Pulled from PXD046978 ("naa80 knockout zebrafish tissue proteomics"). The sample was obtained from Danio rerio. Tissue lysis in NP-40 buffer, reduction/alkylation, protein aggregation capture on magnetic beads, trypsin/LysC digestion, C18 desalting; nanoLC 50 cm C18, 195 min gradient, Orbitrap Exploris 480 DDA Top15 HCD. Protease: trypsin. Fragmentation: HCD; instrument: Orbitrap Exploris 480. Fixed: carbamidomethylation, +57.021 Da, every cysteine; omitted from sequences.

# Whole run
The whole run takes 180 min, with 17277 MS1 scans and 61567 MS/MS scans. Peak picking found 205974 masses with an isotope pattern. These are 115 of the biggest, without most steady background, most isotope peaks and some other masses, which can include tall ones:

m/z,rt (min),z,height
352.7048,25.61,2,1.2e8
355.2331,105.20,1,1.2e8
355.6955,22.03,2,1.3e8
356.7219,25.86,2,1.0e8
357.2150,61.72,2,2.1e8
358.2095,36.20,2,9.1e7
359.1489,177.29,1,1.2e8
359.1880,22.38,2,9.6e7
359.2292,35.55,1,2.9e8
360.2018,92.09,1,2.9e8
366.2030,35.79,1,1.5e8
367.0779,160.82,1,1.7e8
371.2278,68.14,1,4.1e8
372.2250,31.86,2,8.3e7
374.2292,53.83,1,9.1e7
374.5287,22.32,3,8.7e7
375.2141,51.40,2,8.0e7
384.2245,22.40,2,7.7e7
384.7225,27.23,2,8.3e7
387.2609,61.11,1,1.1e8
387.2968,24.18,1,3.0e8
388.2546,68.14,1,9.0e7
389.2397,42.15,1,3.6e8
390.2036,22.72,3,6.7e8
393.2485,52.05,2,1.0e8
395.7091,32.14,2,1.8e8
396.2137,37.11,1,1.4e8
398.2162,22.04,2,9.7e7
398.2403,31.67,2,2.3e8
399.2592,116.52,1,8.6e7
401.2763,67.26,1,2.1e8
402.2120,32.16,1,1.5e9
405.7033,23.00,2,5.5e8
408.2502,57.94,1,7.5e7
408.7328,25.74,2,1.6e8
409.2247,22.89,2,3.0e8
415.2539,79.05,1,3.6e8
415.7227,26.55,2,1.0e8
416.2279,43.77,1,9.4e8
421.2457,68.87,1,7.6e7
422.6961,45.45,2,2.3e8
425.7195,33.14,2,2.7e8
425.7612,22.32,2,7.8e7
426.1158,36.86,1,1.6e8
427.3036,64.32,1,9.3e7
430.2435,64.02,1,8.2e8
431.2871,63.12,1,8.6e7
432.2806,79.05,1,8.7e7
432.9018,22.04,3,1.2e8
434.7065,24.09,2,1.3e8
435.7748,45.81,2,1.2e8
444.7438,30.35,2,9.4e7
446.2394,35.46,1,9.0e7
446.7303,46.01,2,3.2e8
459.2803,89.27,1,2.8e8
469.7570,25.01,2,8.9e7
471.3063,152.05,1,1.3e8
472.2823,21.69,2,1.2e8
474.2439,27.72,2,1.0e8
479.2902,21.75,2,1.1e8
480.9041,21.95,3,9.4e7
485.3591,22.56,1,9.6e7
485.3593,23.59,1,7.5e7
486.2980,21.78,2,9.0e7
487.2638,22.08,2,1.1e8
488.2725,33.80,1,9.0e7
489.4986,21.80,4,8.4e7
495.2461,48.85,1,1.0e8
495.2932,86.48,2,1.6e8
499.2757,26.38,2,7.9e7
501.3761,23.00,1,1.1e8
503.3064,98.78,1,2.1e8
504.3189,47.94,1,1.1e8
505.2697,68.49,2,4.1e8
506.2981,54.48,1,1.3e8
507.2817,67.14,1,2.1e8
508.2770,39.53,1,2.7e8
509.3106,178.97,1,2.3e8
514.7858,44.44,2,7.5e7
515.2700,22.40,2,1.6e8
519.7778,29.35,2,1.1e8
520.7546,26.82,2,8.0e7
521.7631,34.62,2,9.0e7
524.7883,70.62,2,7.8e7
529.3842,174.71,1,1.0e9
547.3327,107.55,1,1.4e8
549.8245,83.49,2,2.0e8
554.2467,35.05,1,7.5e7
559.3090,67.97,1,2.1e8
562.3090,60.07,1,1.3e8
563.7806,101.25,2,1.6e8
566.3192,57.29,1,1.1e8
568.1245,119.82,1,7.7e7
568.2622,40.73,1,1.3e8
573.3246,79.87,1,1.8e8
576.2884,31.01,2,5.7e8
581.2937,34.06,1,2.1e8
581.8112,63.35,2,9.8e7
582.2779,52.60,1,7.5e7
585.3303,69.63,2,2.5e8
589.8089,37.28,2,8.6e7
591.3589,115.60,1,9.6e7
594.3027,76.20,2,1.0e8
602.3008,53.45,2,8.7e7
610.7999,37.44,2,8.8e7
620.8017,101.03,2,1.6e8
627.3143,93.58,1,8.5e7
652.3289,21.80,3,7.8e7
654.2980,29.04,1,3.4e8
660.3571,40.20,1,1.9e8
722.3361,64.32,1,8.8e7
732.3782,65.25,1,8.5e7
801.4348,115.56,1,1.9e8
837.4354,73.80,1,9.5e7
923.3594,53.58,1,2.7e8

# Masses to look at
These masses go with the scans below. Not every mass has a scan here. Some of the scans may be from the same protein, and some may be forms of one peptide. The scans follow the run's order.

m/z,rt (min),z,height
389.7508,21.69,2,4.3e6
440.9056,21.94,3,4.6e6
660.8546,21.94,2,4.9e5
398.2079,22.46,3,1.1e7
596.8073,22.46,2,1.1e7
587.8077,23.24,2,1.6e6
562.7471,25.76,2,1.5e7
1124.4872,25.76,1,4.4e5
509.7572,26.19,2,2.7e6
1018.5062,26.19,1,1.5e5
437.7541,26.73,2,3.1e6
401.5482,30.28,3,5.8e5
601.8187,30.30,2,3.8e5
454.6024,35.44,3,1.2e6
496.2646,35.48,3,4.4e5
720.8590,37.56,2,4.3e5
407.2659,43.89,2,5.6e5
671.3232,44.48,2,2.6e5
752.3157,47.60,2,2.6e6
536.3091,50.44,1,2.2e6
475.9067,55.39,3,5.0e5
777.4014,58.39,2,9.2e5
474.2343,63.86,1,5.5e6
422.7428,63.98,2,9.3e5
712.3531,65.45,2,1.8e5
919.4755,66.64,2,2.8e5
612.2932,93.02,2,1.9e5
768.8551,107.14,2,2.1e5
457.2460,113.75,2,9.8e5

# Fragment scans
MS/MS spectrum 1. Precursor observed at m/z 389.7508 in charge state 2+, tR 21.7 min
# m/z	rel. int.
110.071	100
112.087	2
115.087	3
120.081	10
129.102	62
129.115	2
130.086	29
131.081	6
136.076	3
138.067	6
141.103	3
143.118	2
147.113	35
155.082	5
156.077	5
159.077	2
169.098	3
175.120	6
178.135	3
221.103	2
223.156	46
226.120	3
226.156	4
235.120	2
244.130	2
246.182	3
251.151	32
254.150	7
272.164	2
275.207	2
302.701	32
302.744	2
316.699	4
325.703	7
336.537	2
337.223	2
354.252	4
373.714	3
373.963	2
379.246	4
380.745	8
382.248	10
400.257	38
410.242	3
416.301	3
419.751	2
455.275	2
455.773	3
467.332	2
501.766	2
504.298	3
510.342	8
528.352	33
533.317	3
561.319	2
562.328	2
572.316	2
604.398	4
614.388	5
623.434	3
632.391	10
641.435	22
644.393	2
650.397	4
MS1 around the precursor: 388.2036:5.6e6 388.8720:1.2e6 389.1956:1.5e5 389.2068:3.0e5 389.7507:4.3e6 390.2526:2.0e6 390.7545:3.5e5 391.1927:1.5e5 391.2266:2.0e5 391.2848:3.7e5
Call: HIKPGVK, fairly high, 95%
Peak assignments: [(147.113, "y1"), (246.182, "y2"), (400.257, "y4"), (528.352, "y5"), (641.435, "y6"), (251.151, "b2"), (379.246, "b3"), (533.317, "b5"), (632.391, "b6"), (316.699, "b6²⁺"), (129.102, "y1-H2O"), (130.086, "y1-NH3"), (382.248, "y4-H2O"), (223.156, "a2"), (604.398, "a6"), (380.745, "parent-H2O²⁺"), (155.082, "PG internal"), (226.156, "KP internal"), (254.150, "PGV internal"), (110.071, "imm(H)")]

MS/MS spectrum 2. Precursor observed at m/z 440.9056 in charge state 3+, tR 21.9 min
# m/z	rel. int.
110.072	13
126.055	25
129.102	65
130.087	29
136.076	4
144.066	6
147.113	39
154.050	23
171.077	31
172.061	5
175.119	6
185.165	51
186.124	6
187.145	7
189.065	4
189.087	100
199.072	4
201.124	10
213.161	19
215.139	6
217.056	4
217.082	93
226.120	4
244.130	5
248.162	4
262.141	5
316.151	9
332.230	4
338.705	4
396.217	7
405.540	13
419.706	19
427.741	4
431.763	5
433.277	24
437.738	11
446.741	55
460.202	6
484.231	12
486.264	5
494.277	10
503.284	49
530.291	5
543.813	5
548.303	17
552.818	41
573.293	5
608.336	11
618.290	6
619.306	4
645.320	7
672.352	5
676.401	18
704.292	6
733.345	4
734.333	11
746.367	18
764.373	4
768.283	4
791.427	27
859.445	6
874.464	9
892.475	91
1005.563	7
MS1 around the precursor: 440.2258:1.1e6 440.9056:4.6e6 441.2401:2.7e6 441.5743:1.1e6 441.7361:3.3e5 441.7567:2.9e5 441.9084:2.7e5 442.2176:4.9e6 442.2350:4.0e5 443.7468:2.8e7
Call: SEVITDKDTGKK, high, 99%
Peak assignments: [(147.113, "y1"), (332.230, "y3"), (433.277, "y4"), (548.303, "y5"), (676.401, "y6"), (338.705, "y6²⁺"), (791.427, "y7"), (396.217, "y7²⁺"), (892.475, "y8"), (446.741, "y8²⁺"), (1005.563, "y9"), (503.284, "y9²⁺"), (552.818, "y10²⁺"), (217.082, "b2"), (316.151, "b3"), (129.102, "y1-H2O"), (130.087, "y1-NH3"), (874.464, "y8-H2O"), (437.738, "y8-H2O²⁺"), (494.277, "y9-H2O²⁺"), (543.813, "y10-H2O²⁺"), (608.336, "y11-H2O²⁺"), (199.072, "b2-H2O"), (189.087, "a2"), (185.165, "VI-CO internal"), (186.124, "GK internal"), (187.145, "IT-CO internal"), (213.161, "VI internal"), (215.139, "IT internal"), (244.130, "DK internal"), (460.202, "TDKD internal")]

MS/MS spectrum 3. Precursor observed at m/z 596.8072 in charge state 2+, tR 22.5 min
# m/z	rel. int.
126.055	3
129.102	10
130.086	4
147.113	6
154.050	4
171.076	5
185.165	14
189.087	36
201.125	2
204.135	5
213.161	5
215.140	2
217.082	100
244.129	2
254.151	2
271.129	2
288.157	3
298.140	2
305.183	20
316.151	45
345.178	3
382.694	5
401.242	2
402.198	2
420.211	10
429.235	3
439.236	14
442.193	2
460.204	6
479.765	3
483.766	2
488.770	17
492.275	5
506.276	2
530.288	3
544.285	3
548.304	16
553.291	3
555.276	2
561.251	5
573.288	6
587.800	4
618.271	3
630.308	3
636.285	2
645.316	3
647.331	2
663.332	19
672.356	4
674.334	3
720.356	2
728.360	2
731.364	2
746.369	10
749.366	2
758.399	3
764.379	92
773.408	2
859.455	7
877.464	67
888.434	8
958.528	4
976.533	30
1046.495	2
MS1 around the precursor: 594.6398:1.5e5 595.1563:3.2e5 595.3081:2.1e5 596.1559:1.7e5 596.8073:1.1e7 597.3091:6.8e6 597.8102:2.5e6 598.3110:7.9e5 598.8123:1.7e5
Compared with scan 2, this peptide measures about 128.10 Da lighter. The peaks in common include scan 2's b2, b3 and y1. Moved by the same mass: that scan's y3 to 204.135 (y2 here), y4 to 305.183 (y3 here), y5 to 420.211 (y4 here), y6 to 548.304 (y5 here), y7 to 663.332 (y6 here).
Call: SEVITDKDTGK, high, 99%
Peak assignments: [(147.113, "y1"), (204.135, "y2"), (305.183, "y3"), (420.211, "y4"), (548.304, "y5"), (663.332, "y6"), (764.379, "y7"), (382.694, "y7²⁺"), (877.464, "y8"), (439.236, "y8²⁺"), (976.533, "y9"), (488.770, "y9²⁺"), (553.291, "y10²⁺"), (217.082, "b2"), (316.151, "b3"), (429.235, "b4"), (530.288, "b5"), (645.316, "b6"), (773.408, "b7"), (888.434, "b8"), (1046.495, "b10"), (129.102, "y1-H2O"), (130.086, "y1-NH3"), (402.198, "y4-H2O"), (746.369, "y7-H2O"), (859.455, "y8-H2O"), (958.528, "y9-H2O"), (479.765, "y9-H2O²⁺"), (544.285, "y10-H2O²⁺"), (298.140, "b3-H2O"), (189.087, "a2"), (288.157, "a3"), (401.242, "a4"), (587.800, "parent-H2O²⁺"), (185.165, "VI-CO internal"), (213.161, "VI internal"), (215.140, "IT internal"), (244.129, "DK internal"), (345.178, "TDK internal"), (460.204, "TDKD internal")]

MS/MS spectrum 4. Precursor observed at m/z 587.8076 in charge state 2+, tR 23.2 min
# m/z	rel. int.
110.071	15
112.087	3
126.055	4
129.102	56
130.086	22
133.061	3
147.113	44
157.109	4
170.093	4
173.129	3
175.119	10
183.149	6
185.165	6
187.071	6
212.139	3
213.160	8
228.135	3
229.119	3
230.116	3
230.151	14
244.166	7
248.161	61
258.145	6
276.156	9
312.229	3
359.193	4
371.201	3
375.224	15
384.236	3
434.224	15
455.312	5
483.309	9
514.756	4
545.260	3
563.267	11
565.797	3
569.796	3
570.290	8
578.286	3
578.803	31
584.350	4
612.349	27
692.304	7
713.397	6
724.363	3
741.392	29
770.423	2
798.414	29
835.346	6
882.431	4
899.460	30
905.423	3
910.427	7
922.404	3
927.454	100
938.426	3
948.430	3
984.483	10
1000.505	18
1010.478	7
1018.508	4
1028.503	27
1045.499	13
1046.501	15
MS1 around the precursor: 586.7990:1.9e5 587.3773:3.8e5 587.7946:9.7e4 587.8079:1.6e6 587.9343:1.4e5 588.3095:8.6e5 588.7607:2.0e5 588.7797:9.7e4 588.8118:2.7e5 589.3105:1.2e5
Call: RINVEEGETK, high, 99%
Peak assignments: [(147.113, "y1"), (248.161, "y2"), (434.224, "y4"), (563.267, "y5"), (692.304, "y6"), (905.423, "y8"), (1018.508, "y9"), (384.236, "b3"), (483.309, "b4"), (612.349, "b5"), (741.392, "b6"), (371.201, "b6²⁺"), (798.414, "b7"), (927.454, "b8"), (1028.503, "b9"), (514.756, "b9²⁺"), (129.102, "y1-H2O"), (130.086, "y1-NH3"), (230.151, "y2-H2O"), (359.193, "y3-H2O"), (545.260, "y5-H2O"), (1000.505, "y9-H2O"), (724.363, "b6-NH3"), (910.427, "b8-NH3"), (455.312, "a4"), (584.350, "a5"), (713.397, "a6"), (899.460, "a8"), (578.803, "parent-H2O²⁺"), (187.071, "EG internal"), (228.135, "IN internal"), (229.119, "VE internal"), (112.087, "imm(R-NH3)")]

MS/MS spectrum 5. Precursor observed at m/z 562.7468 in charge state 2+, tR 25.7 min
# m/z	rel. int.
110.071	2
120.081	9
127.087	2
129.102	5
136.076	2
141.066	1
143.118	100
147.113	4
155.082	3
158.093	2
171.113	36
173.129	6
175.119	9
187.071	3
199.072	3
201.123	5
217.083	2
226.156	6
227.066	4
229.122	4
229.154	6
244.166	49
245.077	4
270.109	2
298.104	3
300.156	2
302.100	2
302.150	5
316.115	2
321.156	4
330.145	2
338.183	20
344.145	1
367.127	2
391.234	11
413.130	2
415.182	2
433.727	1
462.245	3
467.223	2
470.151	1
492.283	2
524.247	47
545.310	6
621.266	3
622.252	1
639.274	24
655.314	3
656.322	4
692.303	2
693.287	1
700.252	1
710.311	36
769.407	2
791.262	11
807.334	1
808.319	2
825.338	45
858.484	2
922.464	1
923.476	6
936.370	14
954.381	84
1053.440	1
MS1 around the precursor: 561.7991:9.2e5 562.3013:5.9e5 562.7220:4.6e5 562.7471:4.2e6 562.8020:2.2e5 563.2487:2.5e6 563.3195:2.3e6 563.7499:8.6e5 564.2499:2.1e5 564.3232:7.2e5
Call: AVEDADGEYR, high, 99%
Peak assignments: [(175.119, "y1"), (338.183, "y2"), (467.223, "y3"), (524.247, "y4"), (639.274, "y5"), (710.311, "y6"), (825.338, "y7"), (954.381, "y8"), (1053.440, "y9"), (171.113, "b2"), (300.156, "b3"), (415.182, "b4"), (158.093, "y1-NH3"), (321.156, "y2-NH3"), (621.266, "y5-H2O"), (622.252, "y5-NH3"), (692.303, "y6-H2O"), (693.287, "y6-NH3"), (807.334, "y7-H2O"), (808.319, "y7-NH3"), (936.370, "y8-H2O"), (143.118, "a2"), (187.071, "DA internal"), (217.083, "ED-CO internal"), (227.066, "ED-H2O internal"), (245.077, "ED internal"), (298.104, "EDA-H2O internal"), (302.100, "DAD internal"), (316.115, "EDA internal"), (344.145, "VED internal"), (136.076, "imm(Y)")]

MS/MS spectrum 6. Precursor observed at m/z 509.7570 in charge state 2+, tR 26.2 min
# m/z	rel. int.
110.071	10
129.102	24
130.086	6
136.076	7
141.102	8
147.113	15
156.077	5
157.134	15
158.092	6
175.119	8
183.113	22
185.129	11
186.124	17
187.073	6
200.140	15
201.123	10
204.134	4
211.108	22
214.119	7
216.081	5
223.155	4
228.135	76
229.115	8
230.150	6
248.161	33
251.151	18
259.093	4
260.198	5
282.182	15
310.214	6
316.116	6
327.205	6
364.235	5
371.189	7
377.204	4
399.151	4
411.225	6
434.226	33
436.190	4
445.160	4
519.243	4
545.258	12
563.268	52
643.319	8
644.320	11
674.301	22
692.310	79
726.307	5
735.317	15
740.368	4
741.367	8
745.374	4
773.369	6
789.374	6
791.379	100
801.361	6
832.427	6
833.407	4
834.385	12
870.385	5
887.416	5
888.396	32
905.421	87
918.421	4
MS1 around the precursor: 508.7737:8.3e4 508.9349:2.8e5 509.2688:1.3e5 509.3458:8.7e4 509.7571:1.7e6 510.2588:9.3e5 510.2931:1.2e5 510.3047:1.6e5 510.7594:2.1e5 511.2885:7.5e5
Relative to scan 4, this peptide measures about 156.10 Da lighter. The peaks in common include scan 4's y1, y2, y4, y5, y6 and y8. Moved by the same mass: scan 4's b3 to 228.135 (b2 here), b4 to 327.205 (b3 here).
Call: INVEEGETK, high, 99%
Peak assignments: [(147.113, "y1"), (248.161, "y2"), (377.204, "y3"), (434.226, "y4"), (563.268, "y5"), (692.310, "y6"), (791.379, "y7"), (905.421, "y8"), (228.135, "b2"), (327.205, "b3"), (129.102, "y1-H2O"), (130.086, "y1-NH3"), (230.150, "y2-H2O"), (545.258, "y5-H2O"), (674.301, "y6-H2O"), (773.369, "y7-H2O"), (887.416, "y8-H2O"), (888.396, "y8-NH3"), (211.108, "b2-NH3"), (200.140, "a2"), (186.124, "NV-CO internal"), (187.073, "EG internal"), (214.119, "NV internal"), (259.093, "EE internal"), (316.116, "EEG internal"), (445.160, "EEGE internal")]

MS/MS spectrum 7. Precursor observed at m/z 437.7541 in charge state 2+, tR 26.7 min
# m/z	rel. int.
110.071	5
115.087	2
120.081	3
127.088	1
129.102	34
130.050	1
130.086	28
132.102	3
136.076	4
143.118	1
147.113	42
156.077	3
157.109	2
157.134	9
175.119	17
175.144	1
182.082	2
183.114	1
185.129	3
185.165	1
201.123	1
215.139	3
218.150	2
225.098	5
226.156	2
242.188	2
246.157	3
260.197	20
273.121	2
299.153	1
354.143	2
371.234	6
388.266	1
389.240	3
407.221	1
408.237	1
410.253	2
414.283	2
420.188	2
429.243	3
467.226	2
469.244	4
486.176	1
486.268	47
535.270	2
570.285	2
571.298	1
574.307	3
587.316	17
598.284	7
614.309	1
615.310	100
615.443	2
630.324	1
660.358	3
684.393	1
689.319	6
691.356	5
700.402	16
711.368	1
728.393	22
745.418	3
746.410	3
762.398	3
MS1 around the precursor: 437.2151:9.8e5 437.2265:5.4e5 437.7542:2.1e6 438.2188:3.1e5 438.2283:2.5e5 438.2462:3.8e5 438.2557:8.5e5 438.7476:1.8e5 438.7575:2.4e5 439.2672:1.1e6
Call: RLTDEIK, fairly high, 95%
Peak assignments: [(147.113, "y1"), (260.197, "y2"), (389.240, "y3"), (486.268, "b4"), (615.310, "b5"), (728.393, "b6"), (129.102, "y1-H2O"), (130.086, "y1-NH3"), (242.188, "y2-H2O"), (469.244, "b4-NH3"), (598.284, "b5-NH3"), (299.153, "b5-H2O²⁺"), (711.368, "b6-NH3"), (587.316, "a5"), (700.402, "a6"), (429.243, "parent-NH3²⁺"), (215.139, "LT internal")]

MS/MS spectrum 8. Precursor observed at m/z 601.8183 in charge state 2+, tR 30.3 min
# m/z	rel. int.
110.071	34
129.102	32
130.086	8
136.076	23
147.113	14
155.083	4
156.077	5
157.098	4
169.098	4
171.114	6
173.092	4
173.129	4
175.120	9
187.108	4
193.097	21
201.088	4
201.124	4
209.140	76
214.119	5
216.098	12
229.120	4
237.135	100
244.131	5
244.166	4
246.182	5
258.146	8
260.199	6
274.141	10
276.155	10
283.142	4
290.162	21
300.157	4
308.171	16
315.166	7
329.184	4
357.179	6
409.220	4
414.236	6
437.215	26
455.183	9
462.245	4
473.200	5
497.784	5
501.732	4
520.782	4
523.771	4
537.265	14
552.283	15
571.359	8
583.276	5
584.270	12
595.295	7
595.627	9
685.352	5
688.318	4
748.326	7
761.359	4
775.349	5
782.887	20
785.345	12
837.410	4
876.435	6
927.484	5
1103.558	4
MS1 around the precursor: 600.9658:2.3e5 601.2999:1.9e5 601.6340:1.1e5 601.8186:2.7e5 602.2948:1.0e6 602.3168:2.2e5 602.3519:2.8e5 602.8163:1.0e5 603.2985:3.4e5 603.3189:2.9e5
Call: VGGLKDDIEEK, high, 99%
Peak assignments: [(147.113, "y1"), (276.155, "y2"), (876.435, "y7"), (523.771, "y9²⁺"), (1103.558, "y10"), (552.283, "y10²⁺"), (157.098, "b2"), (214.119, "b3"), (685.352, "b7"), (927.484, "b9"), (130.086, "y1-NH3"), (258.146, "y2-H2O"), (129.102, "a2")]

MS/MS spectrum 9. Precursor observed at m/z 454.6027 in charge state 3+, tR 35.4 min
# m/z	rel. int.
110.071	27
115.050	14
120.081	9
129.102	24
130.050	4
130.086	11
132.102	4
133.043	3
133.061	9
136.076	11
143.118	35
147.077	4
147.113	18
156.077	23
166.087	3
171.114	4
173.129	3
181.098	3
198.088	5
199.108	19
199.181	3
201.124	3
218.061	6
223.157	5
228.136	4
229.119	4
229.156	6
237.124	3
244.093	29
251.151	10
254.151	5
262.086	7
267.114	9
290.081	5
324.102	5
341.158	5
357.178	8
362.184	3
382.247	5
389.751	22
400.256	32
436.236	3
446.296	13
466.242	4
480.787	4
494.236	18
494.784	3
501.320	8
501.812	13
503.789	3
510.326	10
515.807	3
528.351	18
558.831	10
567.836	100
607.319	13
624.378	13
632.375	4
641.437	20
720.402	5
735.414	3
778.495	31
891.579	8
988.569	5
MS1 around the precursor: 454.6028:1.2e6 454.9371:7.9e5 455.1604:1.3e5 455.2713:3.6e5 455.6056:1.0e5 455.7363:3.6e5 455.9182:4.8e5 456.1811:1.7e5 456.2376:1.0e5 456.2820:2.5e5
Against scan 1, this peptide measures about 583.30 Da heavier. Shared peaks include that scan's y1, y4, y5 and y6.
Call: GGIDQIHIKPGVK, high, 99%
Peak assignments: [(147.113, "y1"), (400.256, "y4"), (528.351, "y5"), (641.437, "y6"), (778.495, "y7"), (389.751, "y7²⁺"), (891.579, "y8"), (446.296, "y8²⁺"), (510.326, "y9²⁺"), (567.836, "y10²⁺"), (624.378, "y11²⁺"), (115.050, "b2"), (228.136, "b3"), (129.102, "y1-H2O"), (130.086, "y1-NH3"), (229.156, "y2-NH3"), (382.247, "y4-H2O"), (501.812, "y9-NH3²⁺"), (558.831, "y10-H2O²⁺"), (143.118, "GI-CO internal"), (171.114, "GI internal"), (201.124, "ID-CO internal"), (223.157, "IH-CO internal"), (229.119, "ID internal"), (244.093, "DQ internal"), (251.151, "IH internal"), (254.151, "PGV internal"), (357.178, "IDQ internal"), (494.236, "DQIH internal"), (110.071, "imm(H)")]

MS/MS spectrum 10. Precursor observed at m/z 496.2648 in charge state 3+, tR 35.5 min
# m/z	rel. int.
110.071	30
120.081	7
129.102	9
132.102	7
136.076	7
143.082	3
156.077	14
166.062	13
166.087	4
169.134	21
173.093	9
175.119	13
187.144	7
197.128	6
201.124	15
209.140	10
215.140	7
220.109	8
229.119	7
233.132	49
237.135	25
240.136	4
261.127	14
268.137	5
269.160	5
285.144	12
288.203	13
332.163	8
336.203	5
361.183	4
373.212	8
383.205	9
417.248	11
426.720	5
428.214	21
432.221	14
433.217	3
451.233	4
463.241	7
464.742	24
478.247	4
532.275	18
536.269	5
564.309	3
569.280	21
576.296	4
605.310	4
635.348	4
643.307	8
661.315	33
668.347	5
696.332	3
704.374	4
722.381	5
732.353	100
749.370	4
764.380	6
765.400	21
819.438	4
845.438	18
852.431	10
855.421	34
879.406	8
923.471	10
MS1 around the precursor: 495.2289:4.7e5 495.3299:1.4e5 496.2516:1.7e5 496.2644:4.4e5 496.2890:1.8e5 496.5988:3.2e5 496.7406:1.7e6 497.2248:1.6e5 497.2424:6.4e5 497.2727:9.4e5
Call: VHVDIASPVHAGER, high, 99%
Peak assignments: [(175.119, "y1"), (361.183, "y3"), (432.221, "y4"), (569.280, "y5"), (285.144, "y5²⁺"), (668.347, "y6"), (765.400, "y7"), (383.205, "y7²⁺"), (852.431, "y8"), (426.720, "y8²⁺"), (923.471, "y9"), (576.296, "y11²⁺"), (463.241, "y13³⁺"), (237.135, "b2"), (336.203, "b3"), (451.233, "b4"), (564.309, "b5"), (635.348, "b6"), (722.381, "b7"), (819.438, "b8"), (433.217, "b4-H2O"), (704.374, "b7-H2O"), (209.140, "a2"), (110.071, "imm(H)")]

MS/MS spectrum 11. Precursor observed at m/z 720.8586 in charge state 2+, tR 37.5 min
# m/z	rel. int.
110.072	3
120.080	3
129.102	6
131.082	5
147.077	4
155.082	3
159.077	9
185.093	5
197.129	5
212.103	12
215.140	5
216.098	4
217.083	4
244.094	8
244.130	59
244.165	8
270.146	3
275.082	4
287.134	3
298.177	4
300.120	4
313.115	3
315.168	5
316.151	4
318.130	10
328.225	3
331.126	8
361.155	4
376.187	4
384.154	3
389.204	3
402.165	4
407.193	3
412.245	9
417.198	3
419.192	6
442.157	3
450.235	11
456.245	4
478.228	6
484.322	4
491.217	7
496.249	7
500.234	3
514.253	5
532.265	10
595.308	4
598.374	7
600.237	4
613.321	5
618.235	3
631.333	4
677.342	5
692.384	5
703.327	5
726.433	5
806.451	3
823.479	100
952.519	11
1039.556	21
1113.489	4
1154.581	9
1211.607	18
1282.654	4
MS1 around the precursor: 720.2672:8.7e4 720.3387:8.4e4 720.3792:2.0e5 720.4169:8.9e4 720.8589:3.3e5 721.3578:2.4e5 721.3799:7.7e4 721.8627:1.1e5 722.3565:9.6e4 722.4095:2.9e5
Call: ASAGDSEPQNRPVL, high, 99%
Peak assignments: [(328.225, "y3"), (484.322, "y4"), (598.374, "y5"), (726.433, "y6"), (823.479, "y7"), (412.245, "y7²⁺"), (952.519, "y8"), (1039.556, "y9"), (1154.581, "y10"), (1211.607, "y11"), (1282.654, "y12"), (159.077, "b2"), (287.134, "b4"), (402.165, "b5"), (618.235, "b7"), (1113.489, "b11"), (806.451, "y7-NH3"), (212.103, "b3-H2O"), (384.154, "b5-H2O"), (600.237, "b7-H2O"), (131.082, "a2"), (197.129, "PV internal"), (216.098, "SAG internal"), (217.083, "SE internal"), (244.094, "AGD internal"), (331.126, "SAGD internal"), (692.384, "PQNRPV internal")]

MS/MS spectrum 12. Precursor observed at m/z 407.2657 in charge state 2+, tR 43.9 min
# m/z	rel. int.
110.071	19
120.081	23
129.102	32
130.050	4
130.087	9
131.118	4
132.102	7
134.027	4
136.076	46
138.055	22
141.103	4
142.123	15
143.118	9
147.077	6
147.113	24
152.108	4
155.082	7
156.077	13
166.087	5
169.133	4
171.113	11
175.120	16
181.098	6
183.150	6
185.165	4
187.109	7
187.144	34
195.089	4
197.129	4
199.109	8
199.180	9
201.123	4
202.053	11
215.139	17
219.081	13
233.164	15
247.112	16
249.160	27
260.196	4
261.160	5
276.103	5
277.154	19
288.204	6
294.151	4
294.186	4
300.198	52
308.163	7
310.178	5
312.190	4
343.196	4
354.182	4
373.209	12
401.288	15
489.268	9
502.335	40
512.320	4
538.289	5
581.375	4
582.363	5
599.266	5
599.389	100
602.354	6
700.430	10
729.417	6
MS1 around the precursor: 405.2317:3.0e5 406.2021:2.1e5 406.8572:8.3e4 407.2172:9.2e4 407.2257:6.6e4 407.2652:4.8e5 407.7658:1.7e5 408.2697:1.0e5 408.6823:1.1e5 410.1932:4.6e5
Call: ITPTIIR, high, 99%
Peak assignments: [(175.120, "y1"), (288.204, "y2"), (401.288, "y3"), (502.335, "y4"), (599.389, "y5"), (300.198, "y5²⁺"), (700.430, "y6"), (215.139, "b2"), (312.190, "b3"), (581.375, "y5-H2O"), (582.363, "y5-NH3"), (197.129, "b2-H2O"), (187.144, "a2")]

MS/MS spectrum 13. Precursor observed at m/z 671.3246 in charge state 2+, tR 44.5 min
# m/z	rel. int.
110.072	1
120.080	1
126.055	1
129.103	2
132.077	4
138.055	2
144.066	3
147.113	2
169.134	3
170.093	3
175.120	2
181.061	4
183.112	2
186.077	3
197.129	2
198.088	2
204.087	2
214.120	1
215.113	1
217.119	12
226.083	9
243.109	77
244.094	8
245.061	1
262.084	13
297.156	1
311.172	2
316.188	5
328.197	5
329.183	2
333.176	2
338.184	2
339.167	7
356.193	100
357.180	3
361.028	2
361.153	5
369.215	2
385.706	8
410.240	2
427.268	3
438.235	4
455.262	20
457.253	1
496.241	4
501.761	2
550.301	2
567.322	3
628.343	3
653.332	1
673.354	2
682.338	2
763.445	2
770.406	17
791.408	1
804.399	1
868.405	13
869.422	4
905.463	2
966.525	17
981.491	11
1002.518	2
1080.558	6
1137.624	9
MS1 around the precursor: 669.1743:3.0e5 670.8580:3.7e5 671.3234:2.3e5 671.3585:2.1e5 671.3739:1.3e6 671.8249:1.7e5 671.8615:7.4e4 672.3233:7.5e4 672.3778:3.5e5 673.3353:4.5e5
Call: NM(+15.99)VIGESVYGEK, fairly high, 90%
Peak assignments: [(147.113, "y1"), (333.176, "y3"), (496.241, "y4"), (682.338, "y6"), (868.405, "y8"), (981.491, "y9"), (1080.558, "y10"), (262.084, "b2"), (361.153, "b3"), (129.103, "y1-H2O"), (198.088, "b2-CH4SO"), (245.061, "b2-NH3"), (297.156, "b3-CH4SO"), (410.240, "b4-CH4SO")]

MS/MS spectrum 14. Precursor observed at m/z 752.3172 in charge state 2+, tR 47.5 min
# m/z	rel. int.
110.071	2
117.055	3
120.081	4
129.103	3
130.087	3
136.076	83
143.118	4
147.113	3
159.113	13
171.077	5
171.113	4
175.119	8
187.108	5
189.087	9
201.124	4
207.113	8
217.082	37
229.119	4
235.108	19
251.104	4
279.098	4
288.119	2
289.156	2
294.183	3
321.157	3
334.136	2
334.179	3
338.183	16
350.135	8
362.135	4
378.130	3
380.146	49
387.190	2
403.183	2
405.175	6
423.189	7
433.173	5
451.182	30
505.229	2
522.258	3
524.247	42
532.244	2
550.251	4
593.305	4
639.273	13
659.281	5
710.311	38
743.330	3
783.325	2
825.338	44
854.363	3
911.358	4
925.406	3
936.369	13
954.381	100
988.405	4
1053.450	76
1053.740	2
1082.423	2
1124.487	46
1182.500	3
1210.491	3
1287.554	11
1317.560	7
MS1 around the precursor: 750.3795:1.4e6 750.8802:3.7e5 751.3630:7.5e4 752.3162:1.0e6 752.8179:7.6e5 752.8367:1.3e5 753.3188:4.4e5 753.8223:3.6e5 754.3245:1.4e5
Relative to scan 5, this peptide measures about 379.14 Da heavier. The peaks in common include scan 5's y1, y2, y4, y5, y6, y7, y8 and y9. Shifted by that mass: that scan's b2 to 550.251 (b5 here).
Call: TDYAVEDADGEYR, high, 99%
Peak assignments: [(175.119, "y1"), (338.183, "y2"), (524.247, "y4"), (639.273, "y5"), (710.311, "y6"), (825.338, "y7"), (954.381, "y8"), (1053.450, "y9"), (1124.487, "y10"), (1287.554, "y11"), (217.082, "b2"), (380.146, "b3"), (451.182, "b4"), (550.251, "b5"), (321.157, "y2-NH3"), (936.369, "y8-H2O"), (362.135, "b3-H2O"), (433.173, "b4-H2O"), (532.244, "b5-H2O"), (189.087, "a2"), (423.189, "a4"), (522.258, "a5"), (143.118, "AV-CO internal"), (171.113, "AV internal"), (201.124, "VE-CO internal"), (207.113, "YA-CO internal"), (229.119, "VE internal"), (235.108, "YA internal"), (251.104, "DY-CO internal"), (279.098, "DY internal"), (334.179, "YAV internal"), (350.135, "DYA internal"), (136.076, "imm(Y)")]

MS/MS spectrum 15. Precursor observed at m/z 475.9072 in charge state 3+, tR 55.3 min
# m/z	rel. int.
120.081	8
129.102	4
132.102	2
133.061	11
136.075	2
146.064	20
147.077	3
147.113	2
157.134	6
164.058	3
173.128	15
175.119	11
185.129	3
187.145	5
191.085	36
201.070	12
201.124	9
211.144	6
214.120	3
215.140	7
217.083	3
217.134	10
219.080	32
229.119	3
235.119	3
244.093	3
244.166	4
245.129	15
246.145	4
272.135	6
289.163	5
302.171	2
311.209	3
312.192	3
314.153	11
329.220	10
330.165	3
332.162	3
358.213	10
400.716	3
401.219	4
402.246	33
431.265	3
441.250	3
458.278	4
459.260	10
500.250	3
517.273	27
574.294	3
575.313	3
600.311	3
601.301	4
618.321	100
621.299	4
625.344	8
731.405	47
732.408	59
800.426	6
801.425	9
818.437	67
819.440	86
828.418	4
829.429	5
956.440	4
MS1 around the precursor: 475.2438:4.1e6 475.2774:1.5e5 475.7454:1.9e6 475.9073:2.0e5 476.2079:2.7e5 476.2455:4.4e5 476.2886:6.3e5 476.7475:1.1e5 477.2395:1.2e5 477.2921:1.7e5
Call: LAGDLSEDPHFPK, fairly high, 90%
Peak assignments: [(147.113, "y1"), (244.166, "y2"), (625.344, "y5"), (956.440, "y8"), (621.299, "y11²⁺"), (185.129, "b2"), (129.102, "y1-H2O"), (157.134, "a2"), (120.081, "imm(F)")]

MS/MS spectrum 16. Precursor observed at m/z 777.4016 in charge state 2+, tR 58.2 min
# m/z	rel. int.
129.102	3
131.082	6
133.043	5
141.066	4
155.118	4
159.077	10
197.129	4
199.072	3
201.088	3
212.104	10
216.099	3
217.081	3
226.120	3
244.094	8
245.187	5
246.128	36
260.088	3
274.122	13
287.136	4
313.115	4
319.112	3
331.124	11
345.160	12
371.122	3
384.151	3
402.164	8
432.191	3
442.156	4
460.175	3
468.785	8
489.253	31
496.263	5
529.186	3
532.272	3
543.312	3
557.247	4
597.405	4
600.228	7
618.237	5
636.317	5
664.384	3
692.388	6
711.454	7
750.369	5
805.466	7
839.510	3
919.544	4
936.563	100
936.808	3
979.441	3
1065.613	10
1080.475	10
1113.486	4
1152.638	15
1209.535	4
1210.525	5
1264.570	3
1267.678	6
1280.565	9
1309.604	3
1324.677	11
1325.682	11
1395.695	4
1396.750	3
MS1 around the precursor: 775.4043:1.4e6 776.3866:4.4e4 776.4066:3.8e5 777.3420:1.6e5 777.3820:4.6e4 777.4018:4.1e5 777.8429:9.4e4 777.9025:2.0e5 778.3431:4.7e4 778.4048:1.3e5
Compared with scan 11, the neutral mass is about 113.09 Da heavier. Shared peaks include that scan's b2, b4, b5, b7 and b11. Moved by the same mass, divided by the ion's charge: that scan's y4 to 597.405 (y5 here), y5 to 711.454 (y6 here), y6 to 839.510 (y7 here), y7 to 936.563 (y8 here), y7²⁺ to 468.785 (y8²⁺ here).
Call: ASAGDSEPQNRPVLI, high, 99%
Peak assignments: [(245.187, "y2"), (597.405, "y5"), (711.454, "y6"), (839.510, "y7"), (936.563, "y8"), (468.785, "y8²⁺"), (1065.613, "y9"), (1152.638, "y10"), (1267.678, "y11"), (1324.677, "y12"), (159.077, "b2"), (287.136, "b4"), (402.164, "b5"), (618.237, "b7"), (1113.486, "b11"), (557.247, "b11²⁺"), (1210.525, "b12"), (1309.604, "b13"), (919.544, "y8-NH3"), (141.066, "b2-H2O"), (212.104, "b3-H2O"), (384.151, "b5-H2O"), (600.228, "b7-H2O"), (131.082, "a2"), (197.129, "PV internal"), (199.072, "SE-H2O internal"), (216.099, "SAG internal"), (217.081, "SE internal"), (226.120, "PQ internal"), (244.094, "AGD internal"), (260.088, "GDS internal"), (331.124, "SAGD internal"), (496.263, "PQNR internal"), (692.388, "PQNRPV internal"), (1325.682, "y12 isotope")]

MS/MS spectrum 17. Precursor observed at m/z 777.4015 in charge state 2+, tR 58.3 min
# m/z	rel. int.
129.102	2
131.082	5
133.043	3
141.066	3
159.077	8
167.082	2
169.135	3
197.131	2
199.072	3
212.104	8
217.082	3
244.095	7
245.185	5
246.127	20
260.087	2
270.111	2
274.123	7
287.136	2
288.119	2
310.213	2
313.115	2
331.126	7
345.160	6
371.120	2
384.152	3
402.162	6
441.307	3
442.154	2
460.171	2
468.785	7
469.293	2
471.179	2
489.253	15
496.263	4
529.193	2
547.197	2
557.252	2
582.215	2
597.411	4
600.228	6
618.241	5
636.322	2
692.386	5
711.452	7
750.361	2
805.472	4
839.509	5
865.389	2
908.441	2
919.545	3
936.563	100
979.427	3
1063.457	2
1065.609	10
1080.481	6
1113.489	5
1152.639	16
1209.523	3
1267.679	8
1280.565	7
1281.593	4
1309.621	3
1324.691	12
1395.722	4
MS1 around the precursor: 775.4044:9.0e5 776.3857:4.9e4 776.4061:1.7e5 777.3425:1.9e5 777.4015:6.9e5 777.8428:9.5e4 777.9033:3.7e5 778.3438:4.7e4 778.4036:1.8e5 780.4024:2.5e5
Same precursor as scan 16 and at about the same time. The peaks in common include that scan's y6, y7, y8, y8²⁺, y9, y10, y11 and y12.
Call: ASAGDSEPQNRPVLI, high, 99%
Peak assignments: [(245.185, "y2"), (441.307, "y4"), (597.411, "y5"), (711.452, "y6"), (839.509, "y7"), (936.563, "y8"), (468.785, "y8²⁺"), (1065.609, "y9"), (1152.639, "y10"), (1267.679, "y11"), (1324.691, "y12"), (1395.722, "y13"), (159.077, "b2"), (287.136, "b4"), (402.162, "b5"), (618.241, "b7"), (1113.489, "b11"), (557.252, "b11²⁺"), (1309.621, "b13"), (919.545, "y8-NH3"), (141.066, "b2-H2O"), (212.104, "b3-H2O"), (384.152, "b5-H2O"), (471.179, "b6-H2O"), (600.228, "b7-H2O"), (131.082, "a2"), (169.135, "PV-CO internal"), (197.131, "PV internal"), (199.072, "SE-H2O internal"), (217.082, "SE internal"), (244.095, "AGD internal"), (260.087, "GDS internal"), (310.213, "PVL internal"), (331.126, "SAGD internal"), (496.263, "PQNR internal"), (692.386, "PQNRPV internal")]

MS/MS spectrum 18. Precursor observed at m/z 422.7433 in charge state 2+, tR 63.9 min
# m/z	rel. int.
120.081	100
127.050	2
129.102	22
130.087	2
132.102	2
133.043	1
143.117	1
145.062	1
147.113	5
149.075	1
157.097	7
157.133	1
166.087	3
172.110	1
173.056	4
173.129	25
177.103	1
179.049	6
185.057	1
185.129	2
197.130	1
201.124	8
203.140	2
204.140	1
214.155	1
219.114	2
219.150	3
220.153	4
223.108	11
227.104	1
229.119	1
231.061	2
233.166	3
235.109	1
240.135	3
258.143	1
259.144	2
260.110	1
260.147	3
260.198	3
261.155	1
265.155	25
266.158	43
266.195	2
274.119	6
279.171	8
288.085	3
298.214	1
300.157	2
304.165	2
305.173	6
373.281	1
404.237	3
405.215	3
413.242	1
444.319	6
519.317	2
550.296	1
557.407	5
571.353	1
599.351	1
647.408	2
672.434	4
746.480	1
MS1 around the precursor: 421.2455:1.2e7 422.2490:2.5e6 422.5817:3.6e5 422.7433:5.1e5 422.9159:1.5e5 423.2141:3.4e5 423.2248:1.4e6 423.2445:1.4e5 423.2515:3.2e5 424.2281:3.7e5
Call: GDDLIALK, medium, 70% or something else, very low, 30%
Peak assignments: [(147.113, "y1"), (260.198, "y2"), (444.319, "y4"), (557.407, "y5"), (672.434, "y6"), (173.056, "b2"), (288.085, "b3"), (129.102, "y1-H2O"), (130.087, "y1-NH3"), (145.062, "a2")]

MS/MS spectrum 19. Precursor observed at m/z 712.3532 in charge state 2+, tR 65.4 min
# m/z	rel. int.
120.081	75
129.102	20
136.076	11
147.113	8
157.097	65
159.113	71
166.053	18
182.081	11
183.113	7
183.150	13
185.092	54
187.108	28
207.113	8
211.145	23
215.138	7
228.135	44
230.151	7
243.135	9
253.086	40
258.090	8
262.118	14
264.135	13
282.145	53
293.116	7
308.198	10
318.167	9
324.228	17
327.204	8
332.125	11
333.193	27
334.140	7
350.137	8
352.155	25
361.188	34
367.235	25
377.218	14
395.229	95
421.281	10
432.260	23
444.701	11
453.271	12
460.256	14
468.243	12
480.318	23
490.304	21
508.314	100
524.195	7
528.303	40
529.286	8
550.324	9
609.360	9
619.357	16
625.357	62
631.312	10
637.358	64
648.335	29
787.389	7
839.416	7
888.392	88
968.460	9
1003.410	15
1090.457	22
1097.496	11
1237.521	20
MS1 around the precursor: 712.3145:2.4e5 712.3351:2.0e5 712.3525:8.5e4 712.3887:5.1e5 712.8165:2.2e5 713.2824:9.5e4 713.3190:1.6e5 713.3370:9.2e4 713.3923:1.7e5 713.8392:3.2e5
Relative to scan 6, the neutral mass is about 405.19 Da heavier. Recurring here: scan 6's b2 and b3. Moved by the same mass: scan 6's y4 to 839.416 (y7 here), y5 to 968.460 (y8 here), y6 to 1097.496 (y9 here).
Call: INVEEGETKIEY, medium, 80% or something else, very low, 20%
Peak assignments: [(182.081, "y1"), (839.416, "y7"), (968.460, "y8"), (1097.496, "y9"), (228.135, "b2"), (327.204, "b3"), (293.116, "y2-H2O"), (136.076, "imm(Y)")]

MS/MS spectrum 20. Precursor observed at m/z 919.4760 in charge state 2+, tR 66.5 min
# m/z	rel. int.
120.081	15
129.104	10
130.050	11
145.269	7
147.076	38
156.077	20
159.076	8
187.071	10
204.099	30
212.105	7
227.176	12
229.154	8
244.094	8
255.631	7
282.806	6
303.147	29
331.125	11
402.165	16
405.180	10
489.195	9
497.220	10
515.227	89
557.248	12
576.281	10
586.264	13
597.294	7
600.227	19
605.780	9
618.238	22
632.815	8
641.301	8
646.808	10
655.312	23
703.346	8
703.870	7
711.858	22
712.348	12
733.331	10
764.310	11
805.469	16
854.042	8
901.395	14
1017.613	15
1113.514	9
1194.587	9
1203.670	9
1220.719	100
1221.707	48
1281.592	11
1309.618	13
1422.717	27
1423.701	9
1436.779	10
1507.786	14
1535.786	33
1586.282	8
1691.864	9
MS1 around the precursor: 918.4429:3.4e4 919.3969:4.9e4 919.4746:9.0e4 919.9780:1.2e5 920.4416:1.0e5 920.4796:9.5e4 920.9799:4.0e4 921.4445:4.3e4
Compared with scan 16, the neutral mass is about 284.15 Da heavier. The peaks in common include scan 16's b2, b5, b7, b11²⁺ and b13. Moved by the same mass: scan 16's y8 to 1220.719 (y11 here), y10 to 1436.779 (y13 here).
Call: ASAGDSEPQNRPVLIVGQ, high, 99%
Peak assignments: [(147.076, "y1"), (204.099, "y2"), (1220.719, "y11"), (1436.779, "y13"), (159.076, "b2"), (402.165, "b5"), (489.195, "b6"), (618.238, "b7"), (1113.514, "b11"), (557.248, "b11²⁺"), (605.780, "b12²⁺"), (1309.618, "b13"), (655.312, "b13²⁺"), (1422.717, "b14"), (711.858, "b14²⁺"), (1535.786, "b15"), (1691.864, "b17"), (130.050, "y1-NH3"), (187.071, "y2-NH3"), (1203.670, "y11-NH3"), (212.105, "b3-H2O"), (600.227, "b7-H2O"), (646.808, "b13-NH3²⁺"), (703.346, "b14-NH3²⁺"), (1507.786, "a15"), (227.176, "LI internal"), (244.094, "AGD internal"), (331.125, "SAGD internal")]

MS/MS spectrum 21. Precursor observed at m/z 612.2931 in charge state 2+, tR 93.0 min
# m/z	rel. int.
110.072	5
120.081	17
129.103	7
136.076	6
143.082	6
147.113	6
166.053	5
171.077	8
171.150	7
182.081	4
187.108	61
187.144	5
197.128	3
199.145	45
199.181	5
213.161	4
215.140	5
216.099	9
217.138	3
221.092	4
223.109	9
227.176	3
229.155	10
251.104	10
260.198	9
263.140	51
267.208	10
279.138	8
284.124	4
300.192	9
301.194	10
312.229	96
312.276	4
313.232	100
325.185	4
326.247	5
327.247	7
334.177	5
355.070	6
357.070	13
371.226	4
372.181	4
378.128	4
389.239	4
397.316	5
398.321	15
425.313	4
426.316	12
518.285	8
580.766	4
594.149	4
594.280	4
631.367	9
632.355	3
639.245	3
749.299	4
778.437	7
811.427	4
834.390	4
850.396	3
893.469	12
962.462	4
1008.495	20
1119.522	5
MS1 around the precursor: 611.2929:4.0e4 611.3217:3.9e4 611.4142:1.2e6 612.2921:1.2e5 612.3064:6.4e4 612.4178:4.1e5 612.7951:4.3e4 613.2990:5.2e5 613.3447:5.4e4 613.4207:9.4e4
Call: NTDDFLEEIK, fairly high, 90%
Peak assignments: [(147.113, "y1"), (260.198, "y2"), (389.239, "y3"), (518.285, "y4"), (631.367, "y5"), (778.437, "y6"), (893.469, "y7"), (1008.495, "y8"), (216.099, "b2"), (129.103, "y1-H2O"), (371.226, "y3-H2O"), (120.081, "imm(F)")]

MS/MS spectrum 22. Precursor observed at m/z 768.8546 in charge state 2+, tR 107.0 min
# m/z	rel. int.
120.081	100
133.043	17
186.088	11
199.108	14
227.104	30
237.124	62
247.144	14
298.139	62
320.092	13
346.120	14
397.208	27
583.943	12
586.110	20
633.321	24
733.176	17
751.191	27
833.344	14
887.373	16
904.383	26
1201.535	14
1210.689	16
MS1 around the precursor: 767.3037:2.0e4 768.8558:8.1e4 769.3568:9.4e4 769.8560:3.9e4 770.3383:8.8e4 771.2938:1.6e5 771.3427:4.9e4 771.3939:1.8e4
Call: ANCIDSTAAPEAVFA, fairly high, 90%
Peak assignments: [(237.124, "y2"), (633.321, "y6"), (186.088, "b2"), (346.120, "b3"), (833.344, "b8"), (904.383, "b9"), (1201.535, "b12"), (887.373, "b9-NH3"), (199.108, "PE-CO internal"), (227.104, "PE internal"), (247.144, "VF internal"), (298.139, "APE internal"), (397.208, "PEAV internal"), (120.081, "imm(F)"), (133.043, "imm(C(cam))")]

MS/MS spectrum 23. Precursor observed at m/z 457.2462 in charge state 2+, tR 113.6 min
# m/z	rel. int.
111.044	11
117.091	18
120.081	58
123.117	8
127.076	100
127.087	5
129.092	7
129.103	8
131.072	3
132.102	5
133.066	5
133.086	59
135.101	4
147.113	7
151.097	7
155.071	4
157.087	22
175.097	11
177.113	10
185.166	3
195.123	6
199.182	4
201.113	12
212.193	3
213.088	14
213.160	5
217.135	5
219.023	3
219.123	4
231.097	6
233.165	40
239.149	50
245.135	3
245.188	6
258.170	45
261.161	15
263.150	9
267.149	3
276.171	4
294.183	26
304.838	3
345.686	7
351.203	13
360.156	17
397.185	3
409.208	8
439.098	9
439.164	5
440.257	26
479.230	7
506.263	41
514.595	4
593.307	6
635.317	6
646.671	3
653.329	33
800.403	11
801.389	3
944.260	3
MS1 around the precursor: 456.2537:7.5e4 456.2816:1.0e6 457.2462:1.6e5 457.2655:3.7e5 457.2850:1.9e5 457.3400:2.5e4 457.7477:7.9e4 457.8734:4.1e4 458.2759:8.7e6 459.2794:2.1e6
Call: LFFPDFK, high, 99%
Peak assignments: [(147.113, "y1"), (294.183, "y2"), (409.208, "y3"), (506.263, "y4"), (653.329, "y5"), (800.403, "y6"), (261.161, "b2"), (129.103, "y1-H2O"), (276.171, "y2-H2O"), (635.317, "y5-H2O"), (233.165, "a2"), (360.156, "FPD internal"), (120.081, "imm(F)")]

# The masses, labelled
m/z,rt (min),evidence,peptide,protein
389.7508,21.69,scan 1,HIKPGVK,fbl
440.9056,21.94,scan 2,SEVITDKDTGKK,hnrnpa0b
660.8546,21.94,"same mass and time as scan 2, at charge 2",SEVITDKDTGKK,hnrnpa0b
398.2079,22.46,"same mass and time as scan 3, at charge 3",SEVITDKDTGK,hnrnpa0b
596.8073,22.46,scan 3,SEVITDKDTGK,hnrnpa0b
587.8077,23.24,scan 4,RINVEEGETK,fbl
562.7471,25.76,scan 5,AVEDADGEYR,tm4sf21b
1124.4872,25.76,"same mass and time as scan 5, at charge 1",AVEDADGEYR,tm4sf21b
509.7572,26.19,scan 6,INVEEGETK,fbl
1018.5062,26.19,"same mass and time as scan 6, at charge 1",INVEEGETK,fbl
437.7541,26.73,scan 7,RLTDEIK,tm4sf21b
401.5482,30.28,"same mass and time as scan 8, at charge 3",VGGLKDDIEEK,hnrnpa0b
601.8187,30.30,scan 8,VGGLKDDIEEK,hnrnpa0b
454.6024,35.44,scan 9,GGIDQIHIKPGVK,fbl
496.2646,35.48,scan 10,VHVDIASPVHAGER,npepl1
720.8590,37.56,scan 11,ASAGDSEPQNRPVL,npepl1
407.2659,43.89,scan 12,ITPTIIR,npepl1
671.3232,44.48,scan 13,NM(+15.99)VIGESVYGEK,fbl
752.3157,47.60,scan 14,TDYAVEDADGEYR,tm4sf21b
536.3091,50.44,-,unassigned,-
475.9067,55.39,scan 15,LAGDLSEDPHFPK,qsox1
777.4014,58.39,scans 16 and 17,ASAGDSEPQNRPVLI,npepl1
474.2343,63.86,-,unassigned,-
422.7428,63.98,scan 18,GDDLIALK (uncertain),"qsox1, if the peptide is right"
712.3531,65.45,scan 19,INVEEGETKIEY (uncertain),"fbl, if the peptide is right"
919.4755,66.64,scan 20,ASAGDSEPQNRPVLIVGQ,npepl1
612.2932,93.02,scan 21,NTDDFLEEIK,npepl1
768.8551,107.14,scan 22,ANCIDSTAAPEAVFA,fbl
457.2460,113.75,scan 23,LFFPDFK,tm4sf21b

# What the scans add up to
- Scans 1, 4, 6, 9, 13 and 22: 6 peptides of rRNA 2'-O-methyltransferase fibrillarin (fbl, Q7ZTZ4). These scans cover residues 106-127, 146-158 and 262-276 of its 317 residues. Scan 19 may belong here too.
- Scans 2, 3 and 8: 3 peptides of Heterogeneous nuclear ribonucleoprotein A0b isoform X1 (hnrnpa0b, A0AC58H5Q9). These scans cover residues 103-113 and 128-139 of its 314 residues.
- Scans 5, 7, 14 and 23: 4 peptides of Uncharacterized protein LOC563398 (tm4sf21b, A9UL52). These scans cover residues 28-53 of its 196 residues.
- Scans 10, 11, 12, 16, 17, 20 and 21: 6 peptides of Aminopeptidase-like 1 (npepl1, Q561T4). These scans cover residues 10-27, 193-202, 210-216 and 461-474 of its 525 residues.